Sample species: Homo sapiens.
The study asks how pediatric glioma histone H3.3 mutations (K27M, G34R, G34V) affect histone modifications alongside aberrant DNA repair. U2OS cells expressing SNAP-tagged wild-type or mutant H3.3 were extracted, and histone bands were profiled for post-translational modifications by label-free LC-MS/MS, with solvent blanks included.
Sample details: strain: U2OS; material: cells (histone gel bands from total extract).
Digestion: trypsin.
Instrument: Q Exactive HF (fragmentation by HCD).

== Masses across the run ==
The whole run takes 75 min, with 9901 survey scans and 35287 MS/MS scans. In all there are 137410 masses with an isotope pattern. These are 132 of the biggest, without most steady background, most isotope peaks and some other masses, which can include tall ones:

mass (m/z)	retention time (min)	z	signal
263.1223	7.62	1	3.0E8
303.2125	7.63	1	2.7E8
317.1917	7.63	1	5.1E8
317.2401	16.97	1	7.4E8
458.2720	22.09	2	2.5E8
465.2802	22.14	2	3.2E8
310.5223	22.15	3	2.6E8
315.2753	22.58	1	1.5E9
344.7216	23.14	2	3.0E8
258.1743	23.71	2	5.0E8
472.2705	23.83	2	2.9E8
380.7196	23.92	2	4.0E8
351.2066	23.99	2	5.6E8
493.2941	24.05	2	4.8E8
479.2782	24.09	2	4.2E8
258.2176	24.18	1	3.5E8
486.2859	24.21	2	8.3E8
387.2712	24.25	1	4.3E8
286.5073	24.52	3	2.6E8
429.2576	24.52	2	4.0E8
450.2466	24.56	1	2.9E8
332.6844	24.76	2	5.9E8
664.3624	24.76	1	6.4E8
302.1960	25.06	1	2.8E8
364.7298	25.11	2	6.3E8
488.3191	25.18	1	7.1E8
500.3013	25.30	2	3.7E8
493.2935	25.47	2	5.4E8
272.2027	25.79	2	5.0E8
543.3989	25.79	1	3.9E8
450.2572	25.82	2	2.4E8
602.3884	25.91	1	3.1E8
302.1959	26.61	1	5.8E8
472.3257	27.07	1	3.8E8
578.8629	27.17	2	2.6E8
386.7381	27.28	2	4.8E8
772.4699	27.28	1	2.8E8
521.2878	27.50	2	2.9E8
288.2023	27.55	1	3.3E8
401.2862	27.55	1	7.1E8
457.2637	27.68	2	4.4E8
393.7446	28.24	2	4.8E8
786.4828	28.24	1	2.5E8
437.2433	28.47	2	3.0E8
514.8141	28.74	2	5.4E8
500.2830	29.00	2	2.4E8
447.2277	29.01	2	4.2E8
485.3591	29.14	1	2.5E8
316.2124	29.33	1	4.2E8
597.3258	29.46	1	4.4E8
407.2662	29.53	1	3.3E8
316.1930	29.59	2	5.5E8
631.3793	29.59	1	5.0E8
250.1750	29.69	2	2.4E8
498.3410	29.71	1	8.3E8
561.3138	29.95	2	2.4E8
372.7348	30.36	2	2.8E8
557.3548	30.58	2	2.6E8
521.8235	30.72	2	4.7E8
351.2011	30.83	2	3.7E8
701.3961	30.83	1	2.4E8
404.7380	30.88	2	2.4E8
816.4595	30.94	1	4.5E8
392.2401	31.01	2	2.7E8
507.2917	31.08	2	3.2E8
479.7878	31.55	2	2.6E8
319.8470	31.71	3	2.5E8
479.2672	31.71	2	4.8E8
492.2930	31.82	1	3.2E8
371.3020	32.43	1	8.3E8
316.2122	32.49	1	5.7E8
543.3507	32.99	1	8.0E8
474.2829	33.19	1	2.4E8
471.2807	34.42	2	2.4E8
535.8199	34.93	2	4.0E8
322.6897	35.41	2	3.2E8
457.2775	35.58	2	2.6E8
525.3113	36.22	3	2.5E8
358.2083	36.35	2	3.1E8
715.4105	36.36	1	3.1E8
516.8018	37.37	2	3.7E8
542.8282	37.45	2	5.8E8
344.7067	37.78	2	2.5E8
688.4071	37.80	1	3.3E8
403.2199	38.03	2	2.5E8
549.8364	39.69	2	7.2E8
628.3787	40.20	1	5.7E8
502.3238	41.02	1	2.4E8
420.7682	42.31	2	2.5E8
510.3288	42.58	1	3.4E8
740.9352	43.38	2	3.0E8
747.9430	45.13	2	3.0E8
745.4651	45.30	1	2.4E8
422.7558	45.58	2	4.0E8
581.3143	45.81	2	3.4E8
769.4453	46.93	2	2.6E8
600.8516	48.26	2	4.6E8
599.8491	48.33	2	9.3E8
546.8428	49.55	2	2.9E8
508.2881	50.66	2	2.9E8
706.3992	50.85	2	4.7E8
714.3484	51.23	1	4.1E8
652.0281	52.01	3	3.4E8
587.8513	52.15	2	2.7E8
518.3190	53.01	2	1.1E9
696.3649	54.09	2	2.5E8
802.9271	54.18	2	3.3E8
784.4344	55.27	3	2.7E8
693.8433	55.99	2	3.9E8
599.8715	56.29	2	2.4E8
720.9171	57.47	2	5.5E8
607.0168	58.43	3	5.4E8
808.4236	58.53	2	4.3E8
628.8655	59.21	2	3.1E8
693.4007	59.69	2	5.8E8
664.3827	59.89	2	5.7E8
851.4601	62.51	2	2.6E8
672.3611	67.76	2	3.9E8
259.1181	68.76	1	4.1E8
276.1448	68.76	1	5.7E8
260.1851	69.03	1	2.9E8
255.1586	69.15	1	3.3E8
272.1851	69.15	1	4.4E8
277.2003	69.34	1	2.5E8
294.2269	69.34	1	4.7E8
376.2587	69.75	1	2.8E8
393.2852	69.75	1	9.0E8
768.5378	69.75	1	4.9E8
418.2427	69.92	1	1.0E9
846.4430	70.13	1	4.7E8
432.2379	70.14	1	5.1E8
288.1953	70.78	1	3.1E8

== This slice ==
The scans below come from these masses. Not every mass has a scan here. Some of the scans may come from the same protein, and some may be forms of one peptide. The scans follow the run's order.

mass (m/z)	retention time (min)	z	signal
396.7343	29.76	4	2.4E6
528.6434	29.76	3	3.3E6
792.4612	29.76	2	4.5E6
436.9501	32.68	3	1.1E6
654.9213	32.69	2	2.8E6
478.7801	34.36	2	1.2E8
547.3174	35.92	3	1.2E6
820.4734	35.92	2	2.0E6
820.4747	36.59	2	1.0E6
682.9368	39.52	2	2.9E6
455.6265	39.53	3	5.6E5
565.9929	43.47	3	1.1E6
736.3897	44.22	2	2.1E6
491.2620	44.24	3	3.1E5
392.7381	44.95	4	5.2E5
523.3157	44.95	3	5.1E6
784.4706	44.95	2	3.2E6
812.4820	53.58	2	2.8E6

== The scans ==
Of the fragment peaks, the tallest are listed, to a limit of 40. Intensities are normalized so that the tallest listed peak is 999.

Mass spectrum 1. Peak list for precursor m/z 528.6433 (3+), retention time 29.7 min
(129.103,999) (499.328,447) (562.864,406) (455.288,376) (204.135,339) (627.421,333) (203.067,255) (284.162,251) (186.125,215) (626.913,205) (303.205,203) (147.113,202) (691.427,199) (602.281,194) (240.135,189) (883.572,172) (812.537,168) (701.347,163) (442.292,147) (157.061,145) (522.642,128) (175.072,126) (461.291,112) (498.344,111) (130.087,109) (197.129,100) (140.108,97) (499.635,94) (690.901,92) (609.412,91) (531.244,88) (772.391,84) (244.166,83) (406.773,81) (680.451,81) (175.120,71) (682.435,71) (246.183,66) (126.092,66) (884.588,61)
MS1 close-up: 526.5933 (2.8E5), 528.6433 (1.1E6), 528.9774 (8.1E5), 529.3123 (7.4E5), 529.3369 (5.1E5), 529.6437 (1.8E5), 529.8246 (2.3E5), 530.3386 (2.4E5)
Peak assignments: y1-H2O = 129.103 | y1-NH3 = 130.087 | y1 = 147.113 | a2 = 175.072 | y2-H2O = 186.125 | internal PV = 197.129 | b2 = 203.067 | y2 = 204.135 | y3 = 303.205 | y8++ = 406.773 | y9++ = 442.292 | y14+++ = 461.291 | y5 = 499.328 | y15+++ = 499.635 | precursor-H2O+++ = 522.642 | b5 = 531.244 | y12++ = 562.864 | b6 = 602.281 | y13++ = 626.913 | y6 = 627.421 | y14-H2O++ = 682.435 | b14++ = 690.901 | y14++ = 691.427 | b7 = 701.347 | b8 = 772.391 | y8 = 812.537 | y9 = 883.572
Assignment: SDEKAAVAGKKPVVGK
Reliability: 0.99
Other candidates: none close
From: Large ribosomal subunit protein uL4 (RPL4, P36578)

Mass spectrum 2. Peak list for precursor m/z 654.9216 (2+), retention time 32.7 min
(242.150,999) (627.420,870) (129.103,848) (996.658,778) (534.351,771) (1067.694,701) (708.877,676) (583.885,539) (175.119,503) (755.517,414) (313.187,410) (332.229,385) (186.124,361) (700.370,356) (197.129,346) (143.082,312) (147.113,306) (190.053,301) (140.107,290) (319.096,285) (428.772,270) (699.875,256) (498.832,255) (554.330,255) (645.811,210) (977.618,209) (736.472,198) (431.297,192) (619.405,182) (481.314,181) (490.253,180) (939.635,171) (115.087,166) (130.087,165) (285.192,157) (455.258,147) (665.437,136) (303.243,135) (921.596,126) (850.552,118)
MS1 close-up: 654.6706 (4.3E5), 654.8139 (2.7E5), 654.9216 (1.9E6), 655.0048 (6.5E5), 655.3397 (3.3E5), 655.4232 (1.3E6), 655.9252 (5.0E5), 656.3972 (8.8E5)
Peak assignments: a2 = 115.087 | y1-H2O = 129.103 | y1-NH3 = 130.087 | b2 = 143.082 | y1 = 147.113 | internal GK = 186.124 | internal PV = 197.129 | b3 = 242.150 | a4 = 285.192 | b4 = 313.187 | y3 = 332.229 | y4 = 431.297 | internal PVVGK = 481.314 | y9++ = 498.832 | y10++ = 534.351 | b6 = 554.330 | y11++ = 583.885 | y12++ = 619.405 | y6 = 627.420 | y7 = 755.517 | y8 = 939.635 | b10 = 977.618 | y9 = 996.658 | y10 = 1067.694
Assignment: AAVAGK(+56.03)KPVVGKK
Reliability: 0.90
Other candidates: none close
From: Large ribosomal subunit protein uL4 (RPL4, P36578)

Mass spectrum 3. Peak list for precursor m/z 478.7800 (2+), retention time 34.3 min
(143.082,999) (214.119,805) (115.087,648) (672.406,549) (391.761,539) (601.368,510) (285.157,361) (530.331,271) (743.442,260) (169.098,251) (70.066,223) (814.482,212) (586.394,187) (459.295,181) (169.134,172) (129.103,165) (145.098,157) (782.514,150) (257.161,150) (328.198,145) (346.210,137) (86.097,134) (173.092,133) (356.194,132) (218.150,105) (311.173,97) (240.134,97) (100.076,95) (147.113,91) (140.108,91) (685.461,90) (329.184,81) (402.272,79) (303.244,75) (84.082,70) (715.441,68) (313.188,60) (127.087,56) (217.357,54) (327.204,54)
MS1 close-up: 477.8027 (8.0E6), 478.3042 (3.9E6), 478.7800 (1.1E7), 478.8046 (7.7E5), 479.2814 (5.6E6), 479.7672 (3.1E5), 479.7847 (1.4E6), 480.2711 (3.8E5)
Peak assignments: Imm-K-NH3 = 84.082 | Imm-L/I = 86.097 | a2 = 115.087 | y1-H2O = 129.103 | b2 = 143.082 | y1 = 147.113 | b3 = 214.119 | y2 = 218.150 | a4 = 257.161 | b4 = 285.157 | internal ALQ = 313.188 | internal AAAL = 327.204 | y3-H2O = 328.198 | y3-NH3 = 329.184 | y3 = 346.210 | b5 = 356.194 | y4 = 459.295 | y5 = 530.331 | y6 = 601.368 | y7 = 672.406 | y8 = 743.442 | y9 = 814.482
Assignment: AAAAAAALQAK
Reliability: 0.99
Other candidates: none close
From: Large ribosomal subunit protein uL4 (RPL4, P36578)

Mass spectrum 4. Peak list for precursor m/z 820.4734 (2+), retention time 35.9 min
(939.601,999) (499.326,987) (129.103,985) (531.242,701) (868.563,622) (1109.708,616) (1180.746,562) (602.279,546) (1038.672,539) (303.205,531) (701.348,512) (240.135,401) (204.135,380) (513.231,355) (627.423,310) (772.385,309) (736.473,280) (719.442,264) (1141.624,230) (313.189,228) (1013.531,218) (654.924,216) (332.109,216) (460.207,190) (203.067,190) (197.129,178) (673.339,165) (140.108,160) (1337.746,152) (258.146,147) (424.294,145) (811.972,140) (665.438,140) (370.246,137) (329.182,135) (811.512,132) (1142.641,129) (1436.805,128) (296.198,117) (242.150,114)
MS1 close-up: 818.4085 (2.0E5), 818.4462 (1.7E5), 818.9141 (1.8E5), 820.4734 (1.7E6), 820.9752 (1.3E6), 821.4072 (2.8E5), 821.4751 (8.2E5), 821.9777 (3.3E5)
Against scan 1, this peptide measures about 56.02 Da heavier. Shared peaks include that scan's b5, b6, b7, b8, y2, y3, y5 and y6. Shifted by that mass, divided by the ion's charge: that scan's y8 to 868.563, y9 to 939.601, y13++ to 654.924, y14++ to 719.442.
Peak assignments: y1-H2O = 129.103 | internal PV = 197.129 | b2 = 203.067 | y2 = 204.135 | internal EK-H2O = 240.135 | internal GK(+56.03) = 242.150 | internal EK = 258.146 | internal PVV = 296.198 | y3 = 303.205 | internal AGK(+56.03) = 313.189 | internal EKA = 329.182 | b3 = 332.109 | internal GK(+56.03)K = 370.246 | internal KPVV = 424.294 | b4 = 460.207 | y5 = 499.326 | b5-H2O = 513.231 | b5 = 531.242 | b6 = 602.279 | y6 = 627.423 | y13++ = 654.924 | b7 = 701.348 | y14++ = 719.442 | b8 = 772.385 | y8 = 868.563 | y9 = 939.601 | b10 = 1013.531 | y10 = 1038.672 | y11 = 1109.708 | b11 = 1141.624 | y12 = 1180.746 | b13 = 1337.746 | b14 = 1436.805
Assignment: SDEKAAVAGK(+56.03)KPVVGK
Reliability: 0.90
Other candidates: none close
From: Large ribosomal subunit protein uL4 (RPL4, P36578)

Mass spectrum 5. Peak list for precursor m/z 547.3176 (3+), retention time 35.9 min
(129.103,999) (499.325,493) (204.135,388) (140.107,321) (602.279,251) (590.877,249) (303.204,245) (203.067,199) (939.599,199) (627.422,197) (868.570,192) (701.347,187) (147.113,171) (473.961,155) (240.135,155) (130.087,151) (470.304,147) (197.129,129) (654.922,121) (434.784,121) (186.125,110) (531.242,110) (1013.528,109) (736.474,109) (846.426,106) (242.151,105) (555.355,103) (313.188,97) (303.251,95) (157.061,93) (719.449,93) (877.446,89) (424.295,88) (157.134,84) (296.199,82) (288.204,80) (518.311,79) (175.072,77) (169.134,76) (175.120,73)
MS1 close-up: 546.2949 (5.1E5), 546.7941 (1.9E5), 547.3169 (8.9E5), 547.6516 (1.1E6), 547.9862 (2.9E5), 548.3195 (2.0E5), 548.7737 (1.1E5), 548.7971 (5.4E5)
The same neutral mass as scan 4, at another charge and at about the same time. The peaks in common include scan 4's y2, y3, y5, y6, y8, y9, y13++ and y14++.
Peak assignments: y1-H2O = 129.103 | y1-NH3 = 130.087 | y1 = 147.113 | internal PV-CO = 169.134 | a2 = 175.072 | y2-H2O = 186.125 | internal PV = 197.129 | b2 = 203.067 | y2 = 204.135 | internal GK(+56.03) = 242.151 | internal PVV = 296.199 | y3 = 303.204 | internal AGK(+56.03) = 313.188 | internal KPVV = 424.295 | y8++ = 434.784 | y9++ = 470.304 | y5 = 499.325 | y15+++ = 518.311 | b5 = 531.242 | y11++ = 555.355 | y12++ = 590.877 | b6 = 602.279 | y6 = 627.422 | y13++ = 654.922 | b7 = 701.347 | y14++ = 719.449 | y8 = 868.570 | y9 = 939.599 | b10 = 1013.528
Assignment: SDEKAAVAGK(+56.03)KPVVGK
Reliability: 0.90
Other candidates: none close
From: Large ribosomal subunit protein uL4 (RPL4, P36578)

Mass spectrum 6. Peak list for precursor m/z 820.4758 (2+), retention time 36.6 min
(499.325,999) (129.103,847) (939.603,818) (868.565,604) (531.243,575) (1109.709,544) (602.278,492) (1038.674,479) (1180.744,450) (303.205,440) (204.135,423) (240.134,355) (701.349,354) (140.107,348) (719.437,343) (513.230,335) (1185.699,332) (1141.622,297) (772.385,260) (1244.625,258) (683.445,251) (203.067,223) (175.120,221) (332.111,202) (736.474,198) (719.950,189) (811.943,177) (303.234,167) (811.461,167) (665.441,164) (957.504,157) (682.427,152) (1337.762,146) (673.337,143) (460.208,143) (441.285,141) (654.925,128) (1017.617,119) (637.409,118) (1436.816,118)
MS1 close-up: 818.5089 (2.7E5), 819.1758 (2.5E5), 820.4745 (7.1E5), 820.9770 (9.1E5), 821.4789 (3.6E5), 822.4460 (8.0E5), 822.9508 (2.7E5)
The same precursor as scan 4. A modification may sit on another residue here, which would move the fragments between the two sites. Recurring here: scan 4's y3, y5, y8, y9, y10, y11, y12 and y13++.
Peak assignments: y1-H2O = 129.103 | b2 = 203.067 | y2 = 204.135 | y3 = 303.205 | b3 = 332.111 | internal AGKK(+56.03) = 441.285 | b4 = 460.208 | y5 = 499.325 | b5-H2O = 513.230 | b5 = 531.243 | b6 = 602.278 | y13++ = 654.925 | y6 = 683.445 | b7 = 701.349 | b8 = 772.385 | y8 = 868.565 | y9 = 939.603 | b10 = 957.504 | y10 = 1038.674 | y11 = 1109.709 | b11 = 1141.622 | y12 = 1180.744 | b14 = 1436.816
Assignment: SDEKAAVAGKK(+56.03)PVVGK
Reliability: 0.90
Other candidates: none close
From: Large ribosomal subunit protein uL4 (RPL4, P36578)

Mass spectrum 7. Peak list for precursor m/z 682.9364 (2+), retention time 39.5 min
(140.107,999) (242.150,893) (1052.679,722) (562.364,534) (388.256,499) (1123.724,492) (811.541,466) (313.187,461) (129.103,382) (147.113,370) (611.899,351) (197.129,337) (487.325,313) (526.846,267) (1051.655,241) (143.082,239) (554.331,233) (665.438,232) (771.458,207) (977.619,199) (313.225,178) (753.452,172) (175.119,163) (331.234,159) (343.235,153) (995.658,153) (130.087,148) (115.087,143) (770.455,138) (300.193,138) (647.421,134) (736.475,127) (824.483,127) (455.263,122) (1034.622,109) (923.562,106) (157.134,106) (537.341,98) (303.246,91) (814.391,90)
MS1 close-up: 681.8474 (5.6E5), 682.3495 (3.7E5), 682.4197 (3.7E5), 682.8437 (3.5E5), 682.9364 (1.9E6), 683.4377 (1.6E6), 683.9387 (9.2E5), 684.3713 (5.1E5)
Relative to scan 2, the neutral mass is about 56.03 Da heavier. The peaks in common include that scan's b2, b3, b4, b6, b10 and y1. Moved by the same mass: scan 2's y3 to 388.256, y4 to 487.325, y7 to 811.541, y8 to 995.658, y9 to 1052.679.
Peak assignments: a2 = 115.087 | y1-H2O = 129.103 | y1-NH3 = 130.087 | b2 = 143.082 | y1 = 147.113 | internal PV = 197.129 | b3 = 242.150 | b4 = 313.187 | y2-H2O = 313.225 | y2 = 331.234 | y3 = 388.256 | y4 = 487.325 | y9++ = 526.846 | internal PVVGK(+56.03) = 537.341 | b6 = 554.331 | y10++ = 562.364 | y11++ = 611.899 | y12++ = 647.421 | y7 = 811.541 | b10 = 977.619 | y8 = 995.658 | y9 = 1052.679 | y10 = 1123.724
Assignment: AAVAGK(+56.03)KPVVGK(+56.03)K
Reliability: 0.90
Other candidates: none close
From: Large ribosomal subunit protein uL4 (RPL4, P36578)

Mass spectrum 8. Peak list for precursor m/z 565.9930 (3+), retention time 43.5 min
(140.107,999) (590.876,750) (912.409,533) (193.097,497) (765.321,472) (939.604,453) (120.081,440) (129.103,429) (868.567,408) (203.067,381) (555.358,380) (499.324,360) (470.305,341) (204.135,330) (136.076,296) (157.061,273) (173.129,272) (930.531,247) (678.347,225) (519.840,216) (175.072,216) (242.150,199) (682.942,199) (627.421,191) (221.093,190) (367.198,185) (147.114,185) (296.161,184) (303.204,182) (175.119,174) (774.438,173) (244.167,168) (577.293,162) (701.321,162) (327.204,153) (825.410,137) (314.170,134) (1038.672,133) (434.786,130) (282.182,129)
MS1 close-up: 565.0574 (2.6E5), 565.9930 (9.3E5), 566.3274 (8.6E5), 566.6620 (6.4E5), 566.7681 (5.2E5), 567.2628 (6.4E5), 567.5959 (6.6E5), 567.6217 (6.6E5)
Compared with scan 6, the neutral mass is about 56.02 Da heavier. Recurring here: that scan's b2, y2, y3, y5, y8, y9 and y10. Shifted by that mass, divided by the ion's charge: scan 6's y13++ to 682.942.
Peak assignments: y1-H2O = 129.103 | y1 = 147.114 | a2 = 175.072 | b2 = 203.067 | y2 = 204.135 | internal GK(+56.03) = 242.150 | internal EK(+56.03)-H2O = 296.161 | y3 = 303.204 | internal EK(+56.03) = 314.170 | internal K(+56.03)AA = 327.204 | y8++ = 434.786 | y9++ = 470.305 | y5 = 499.324 | y10++ = 519.840 | y11++ = 555.358 | y12++ = 590.876 | y6 = 627.421 | y13++ = 682.942 | y8 = 868.567 | y9 = 939.604 | y10 = 1038.672
Assignment: SDEK(+56.03)AAVAGK(+56.03)KPVVGK
Reliability: 0.90
Other candidates: none close
From: Large ribosomal subunit protein uL4 (RPL4, P36578)

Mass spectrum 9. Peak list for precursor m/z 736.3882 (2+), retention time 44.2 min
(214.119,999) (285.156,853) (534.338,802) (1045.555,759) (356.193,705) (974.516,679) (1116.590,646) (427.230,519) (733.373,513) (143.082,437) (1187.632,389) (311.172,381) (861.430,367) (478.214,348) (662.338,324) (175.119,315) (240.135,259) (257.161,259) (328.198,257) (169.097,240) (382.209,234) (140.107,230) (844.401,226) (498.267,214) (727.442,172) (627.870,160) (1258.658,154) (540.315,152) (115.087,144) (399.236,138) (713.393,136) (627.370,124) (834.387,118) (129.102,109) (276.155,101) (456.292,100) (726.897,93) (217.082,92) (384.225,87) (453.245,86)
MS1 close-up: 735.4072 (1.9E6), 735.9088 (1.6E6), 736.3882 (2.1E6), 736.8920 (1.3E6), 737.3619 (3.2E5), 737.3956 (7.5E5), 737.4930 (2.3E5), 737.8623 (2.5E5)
Compared with scan 3, the neutral mass is about 515.22 Da heavier. The peaks in common include that scan's b2, b3, b4 and b5. Moved by the same mass: scan 3's y1 to 662.338 (y5 here), y2 to 733.373 (y6 here), y3 to 861.430 (y7 here), y4 to 974.516 (y8 here), y5 to 1045.555 (y9 here).
Peak assignments: a2 = 115.087 | y1-H2O = 129.102 | b2 = 143.082 | b3 = 214.119 | a4 = 257.161 | y2 = 276.155 | b4 = 285.156 | a5 = 328.198 | b5 = 356.193 | internal QAK(+56.03) = 384.225 | a6 = 399.236 | b6 = 427.230 | y4 = 478.214 | b7 = 498.267 | y5 = 662.338 | y6 = 733.373 | y7-NH3 = 844.401 | y7 = 861.430 | y8 = 974.516 | y9 = 1045.555 | y10 = 1116.590 | y11 = 1187.632 | y12 = 1258.658
Assignment: AAAAAAALQAK(+56.03)SDEK
Reliability: 0.90
Other candidates: none close
From: Large ribosomal subunit protein uL4 (RPL4, P36578)

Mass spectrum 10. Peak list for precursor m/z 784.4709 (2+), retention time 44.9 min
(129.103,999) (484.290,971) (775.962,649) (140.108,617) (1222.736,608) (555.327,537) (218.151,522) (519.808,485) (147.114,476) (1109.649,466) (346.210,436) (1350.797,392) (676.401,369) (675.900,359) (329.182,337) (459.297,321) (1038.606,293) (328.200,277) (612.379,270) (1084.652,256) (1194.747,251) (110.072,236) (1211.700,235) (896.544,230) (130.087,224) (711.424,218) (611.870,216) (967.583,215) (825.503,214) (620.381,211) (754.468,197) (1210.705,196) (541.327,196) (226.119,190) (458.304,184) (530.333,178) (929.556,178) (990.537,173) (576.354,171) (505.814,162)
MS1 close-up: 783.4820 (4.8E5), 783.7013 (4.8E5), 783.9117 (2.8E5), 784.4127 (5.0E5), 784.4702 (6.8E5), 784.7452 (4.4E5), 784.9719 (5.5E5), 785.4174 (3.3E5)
Relative to scan 3, the neutral mass is about 611.38 Da heavier. Recurring here: scan 3's y1, y2, y3, y4 and y5. Moved by the same mass: that scan's b2 to 754.468 (b7 here), b3 to 825.503 (b8 here), b4 to 896.544 (b9 here), b5 to 967.583 (b10 here).
Peak assignments: y1-H2O = 129.103 | y1-NH3 = 130.087 | y1 = 147.114 | y2 = 218.151 | y3-H2O = 328.200 | y3-NH3 = 329.182 | y3 = 346.210 | y4 = 459.297 | b4 = 484.290 | b11++ = 519.808 | y5 = 530.333 | b12++ = 555.327 | b13++ = 611.870 | b5 = 612.379 | b14++ = 675.900 | b14++ isotope = 676.401 | b15++ = 711.424 | b7 = 754.468 | precursor-NH3++ = 775.962 | b8 = 825.503 | b9 = 896.544 | b10 = 967.583 | b11 = 1038.606 | y12 = 1084.652 | b12 = 1109.649 | b13 = 1222.736 | b14 = 1350.797
Assignment: LRVDKAAAAAAALQAK
Reliability: 0.99
Other candidates: none close
From: Large ribosomal subunit protein uL4 (RPL4, P36578)

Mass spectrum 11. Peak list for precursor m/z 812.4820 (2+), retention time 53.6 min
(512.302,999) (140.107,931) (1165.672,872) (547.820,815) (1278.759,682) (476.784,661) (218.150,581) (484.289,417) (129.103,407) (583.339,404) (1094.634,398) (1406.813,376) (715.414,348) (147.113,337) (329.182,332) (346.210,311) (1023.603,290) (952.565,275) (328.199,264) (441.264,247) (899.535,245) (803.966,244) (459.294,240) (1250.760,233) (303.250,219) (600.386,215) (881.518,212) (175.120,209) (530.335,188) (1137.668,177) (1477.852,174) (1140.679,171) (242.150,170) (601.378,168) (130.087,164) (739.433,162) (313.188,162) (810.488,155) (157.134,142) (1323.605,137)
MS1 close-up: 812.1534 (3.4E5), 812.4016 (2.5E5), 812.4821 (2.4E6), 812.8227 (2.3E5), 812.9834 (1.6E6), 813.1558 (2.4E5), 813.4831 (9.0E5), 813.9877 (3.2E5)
Relative to scan 10, the neutral mass is about 56.02 Da heavier. The peaks in common include scan 10's b4, y1, y2, y3, y4 and y5. Shifted by that mass: that scan's b7 to 810.488, b8 to 881.518, b9 to 952.565, b10 to 1023.603, b11 to 1094.634.
Peak assignments: y1-H2O = 129.103 | y1-NH3 = 130.087 | y1 = 147.113 | y2 = 218.150 | internal LQ = 242.150 | internal ALQ = 313.188 | y3-H2O = 328.199 | y3-NH3 = 329.182 | y3 = 346.210 | b8++ = 441.264 | y4 = 459.294 | b9++ = 476.784 | b4 = 484.289 | b10++ = 512.302 | y5 = 530.335 | b11++ = 547.820 | b12++ = 583.339 | precursor-NH3++ = 803.966 | b7 = 810.488 | b8 = 881.518 | b9 = 952.565 | b10 = 1023.603 | b11 = 1094.634 | y12 = 1140.679 | b12 = 1165.672 | a13 = 1250.760 | b13 = 1278.759 | b14 = 1406.813 | b15 = 1477.852
Assignment: LRVDK(+56.03)AAAAAAALQAK
Reliability: 0.75
Other candidates: none close
From: Large ribosomal subunit protein uL4 (RPL4, P36578), if the peptide is right

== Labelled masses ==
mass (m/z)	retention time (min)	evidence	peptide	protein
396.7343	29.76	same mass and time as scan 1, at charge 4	SDEKAAVAGKKPVVGK	RPL4
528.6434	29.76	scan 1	SDEKAAVAGKKPVVGK	RPL4
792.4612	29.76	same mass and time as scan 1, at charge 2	SDEKAAVAGKKPVVGK	RPL4
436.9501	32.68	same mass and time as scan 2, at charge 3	AAVAGK(+56.03)KPVVGKK	RPL4
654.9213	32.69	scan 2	AAVAGK(+56.03)KPVVGKK	RPL4
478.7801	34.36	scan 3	AAAAAAALQAK	RPL4
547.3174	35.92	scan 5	SDEKAAVAGK(+56.03)KPVVGK	RPL4
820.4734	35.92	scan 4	SDEKAAVAGK(+56.03)KPVVGK	RPL4
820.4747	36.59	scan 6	SDEKAAVAGKK(+56.03)PVVGK	RPL4
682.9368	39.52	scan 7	AAVAGK(+56.03)KPVVGK(+56.03)K	RPL4
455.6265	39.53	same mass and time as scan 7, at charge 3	AAVAGK(+56.03)KPVVGK(+56.03)K	RPL4
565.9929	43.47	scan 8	SDEK(+56.03)AAVAGK(+56.03)KPVVGK	RPL4
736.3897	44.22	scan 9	AAAAAAALQAK(+56.03)SDEK	RPL4
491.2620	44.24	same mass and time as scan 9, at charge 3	AAAAAAALQAK(+56.03)SDEK	RPL4
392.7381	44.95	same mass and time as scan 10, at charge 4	LRVDKAAAAAAALQAK	RPL4
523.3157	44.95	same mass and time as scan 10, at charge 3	LRVDKAAAAAAALQAK	RPL4
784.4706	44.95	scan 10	LRVDKAAAAAAALQAK	RPL4
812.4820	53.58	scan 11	LRVDK(+56.03)AAAAAAALQAK (uncertain)	RPL4, if the peptide is right

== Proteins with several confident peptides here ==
- Scans 1, 2, 3, 4, 5, 6, 7, 8, 9 and 10: 5 peptides of Large ribosomal subunit protein uL4 (RPL4, P36578). These scans cover residues 349-381 of its 427 residues. Scan 11 may belong here too.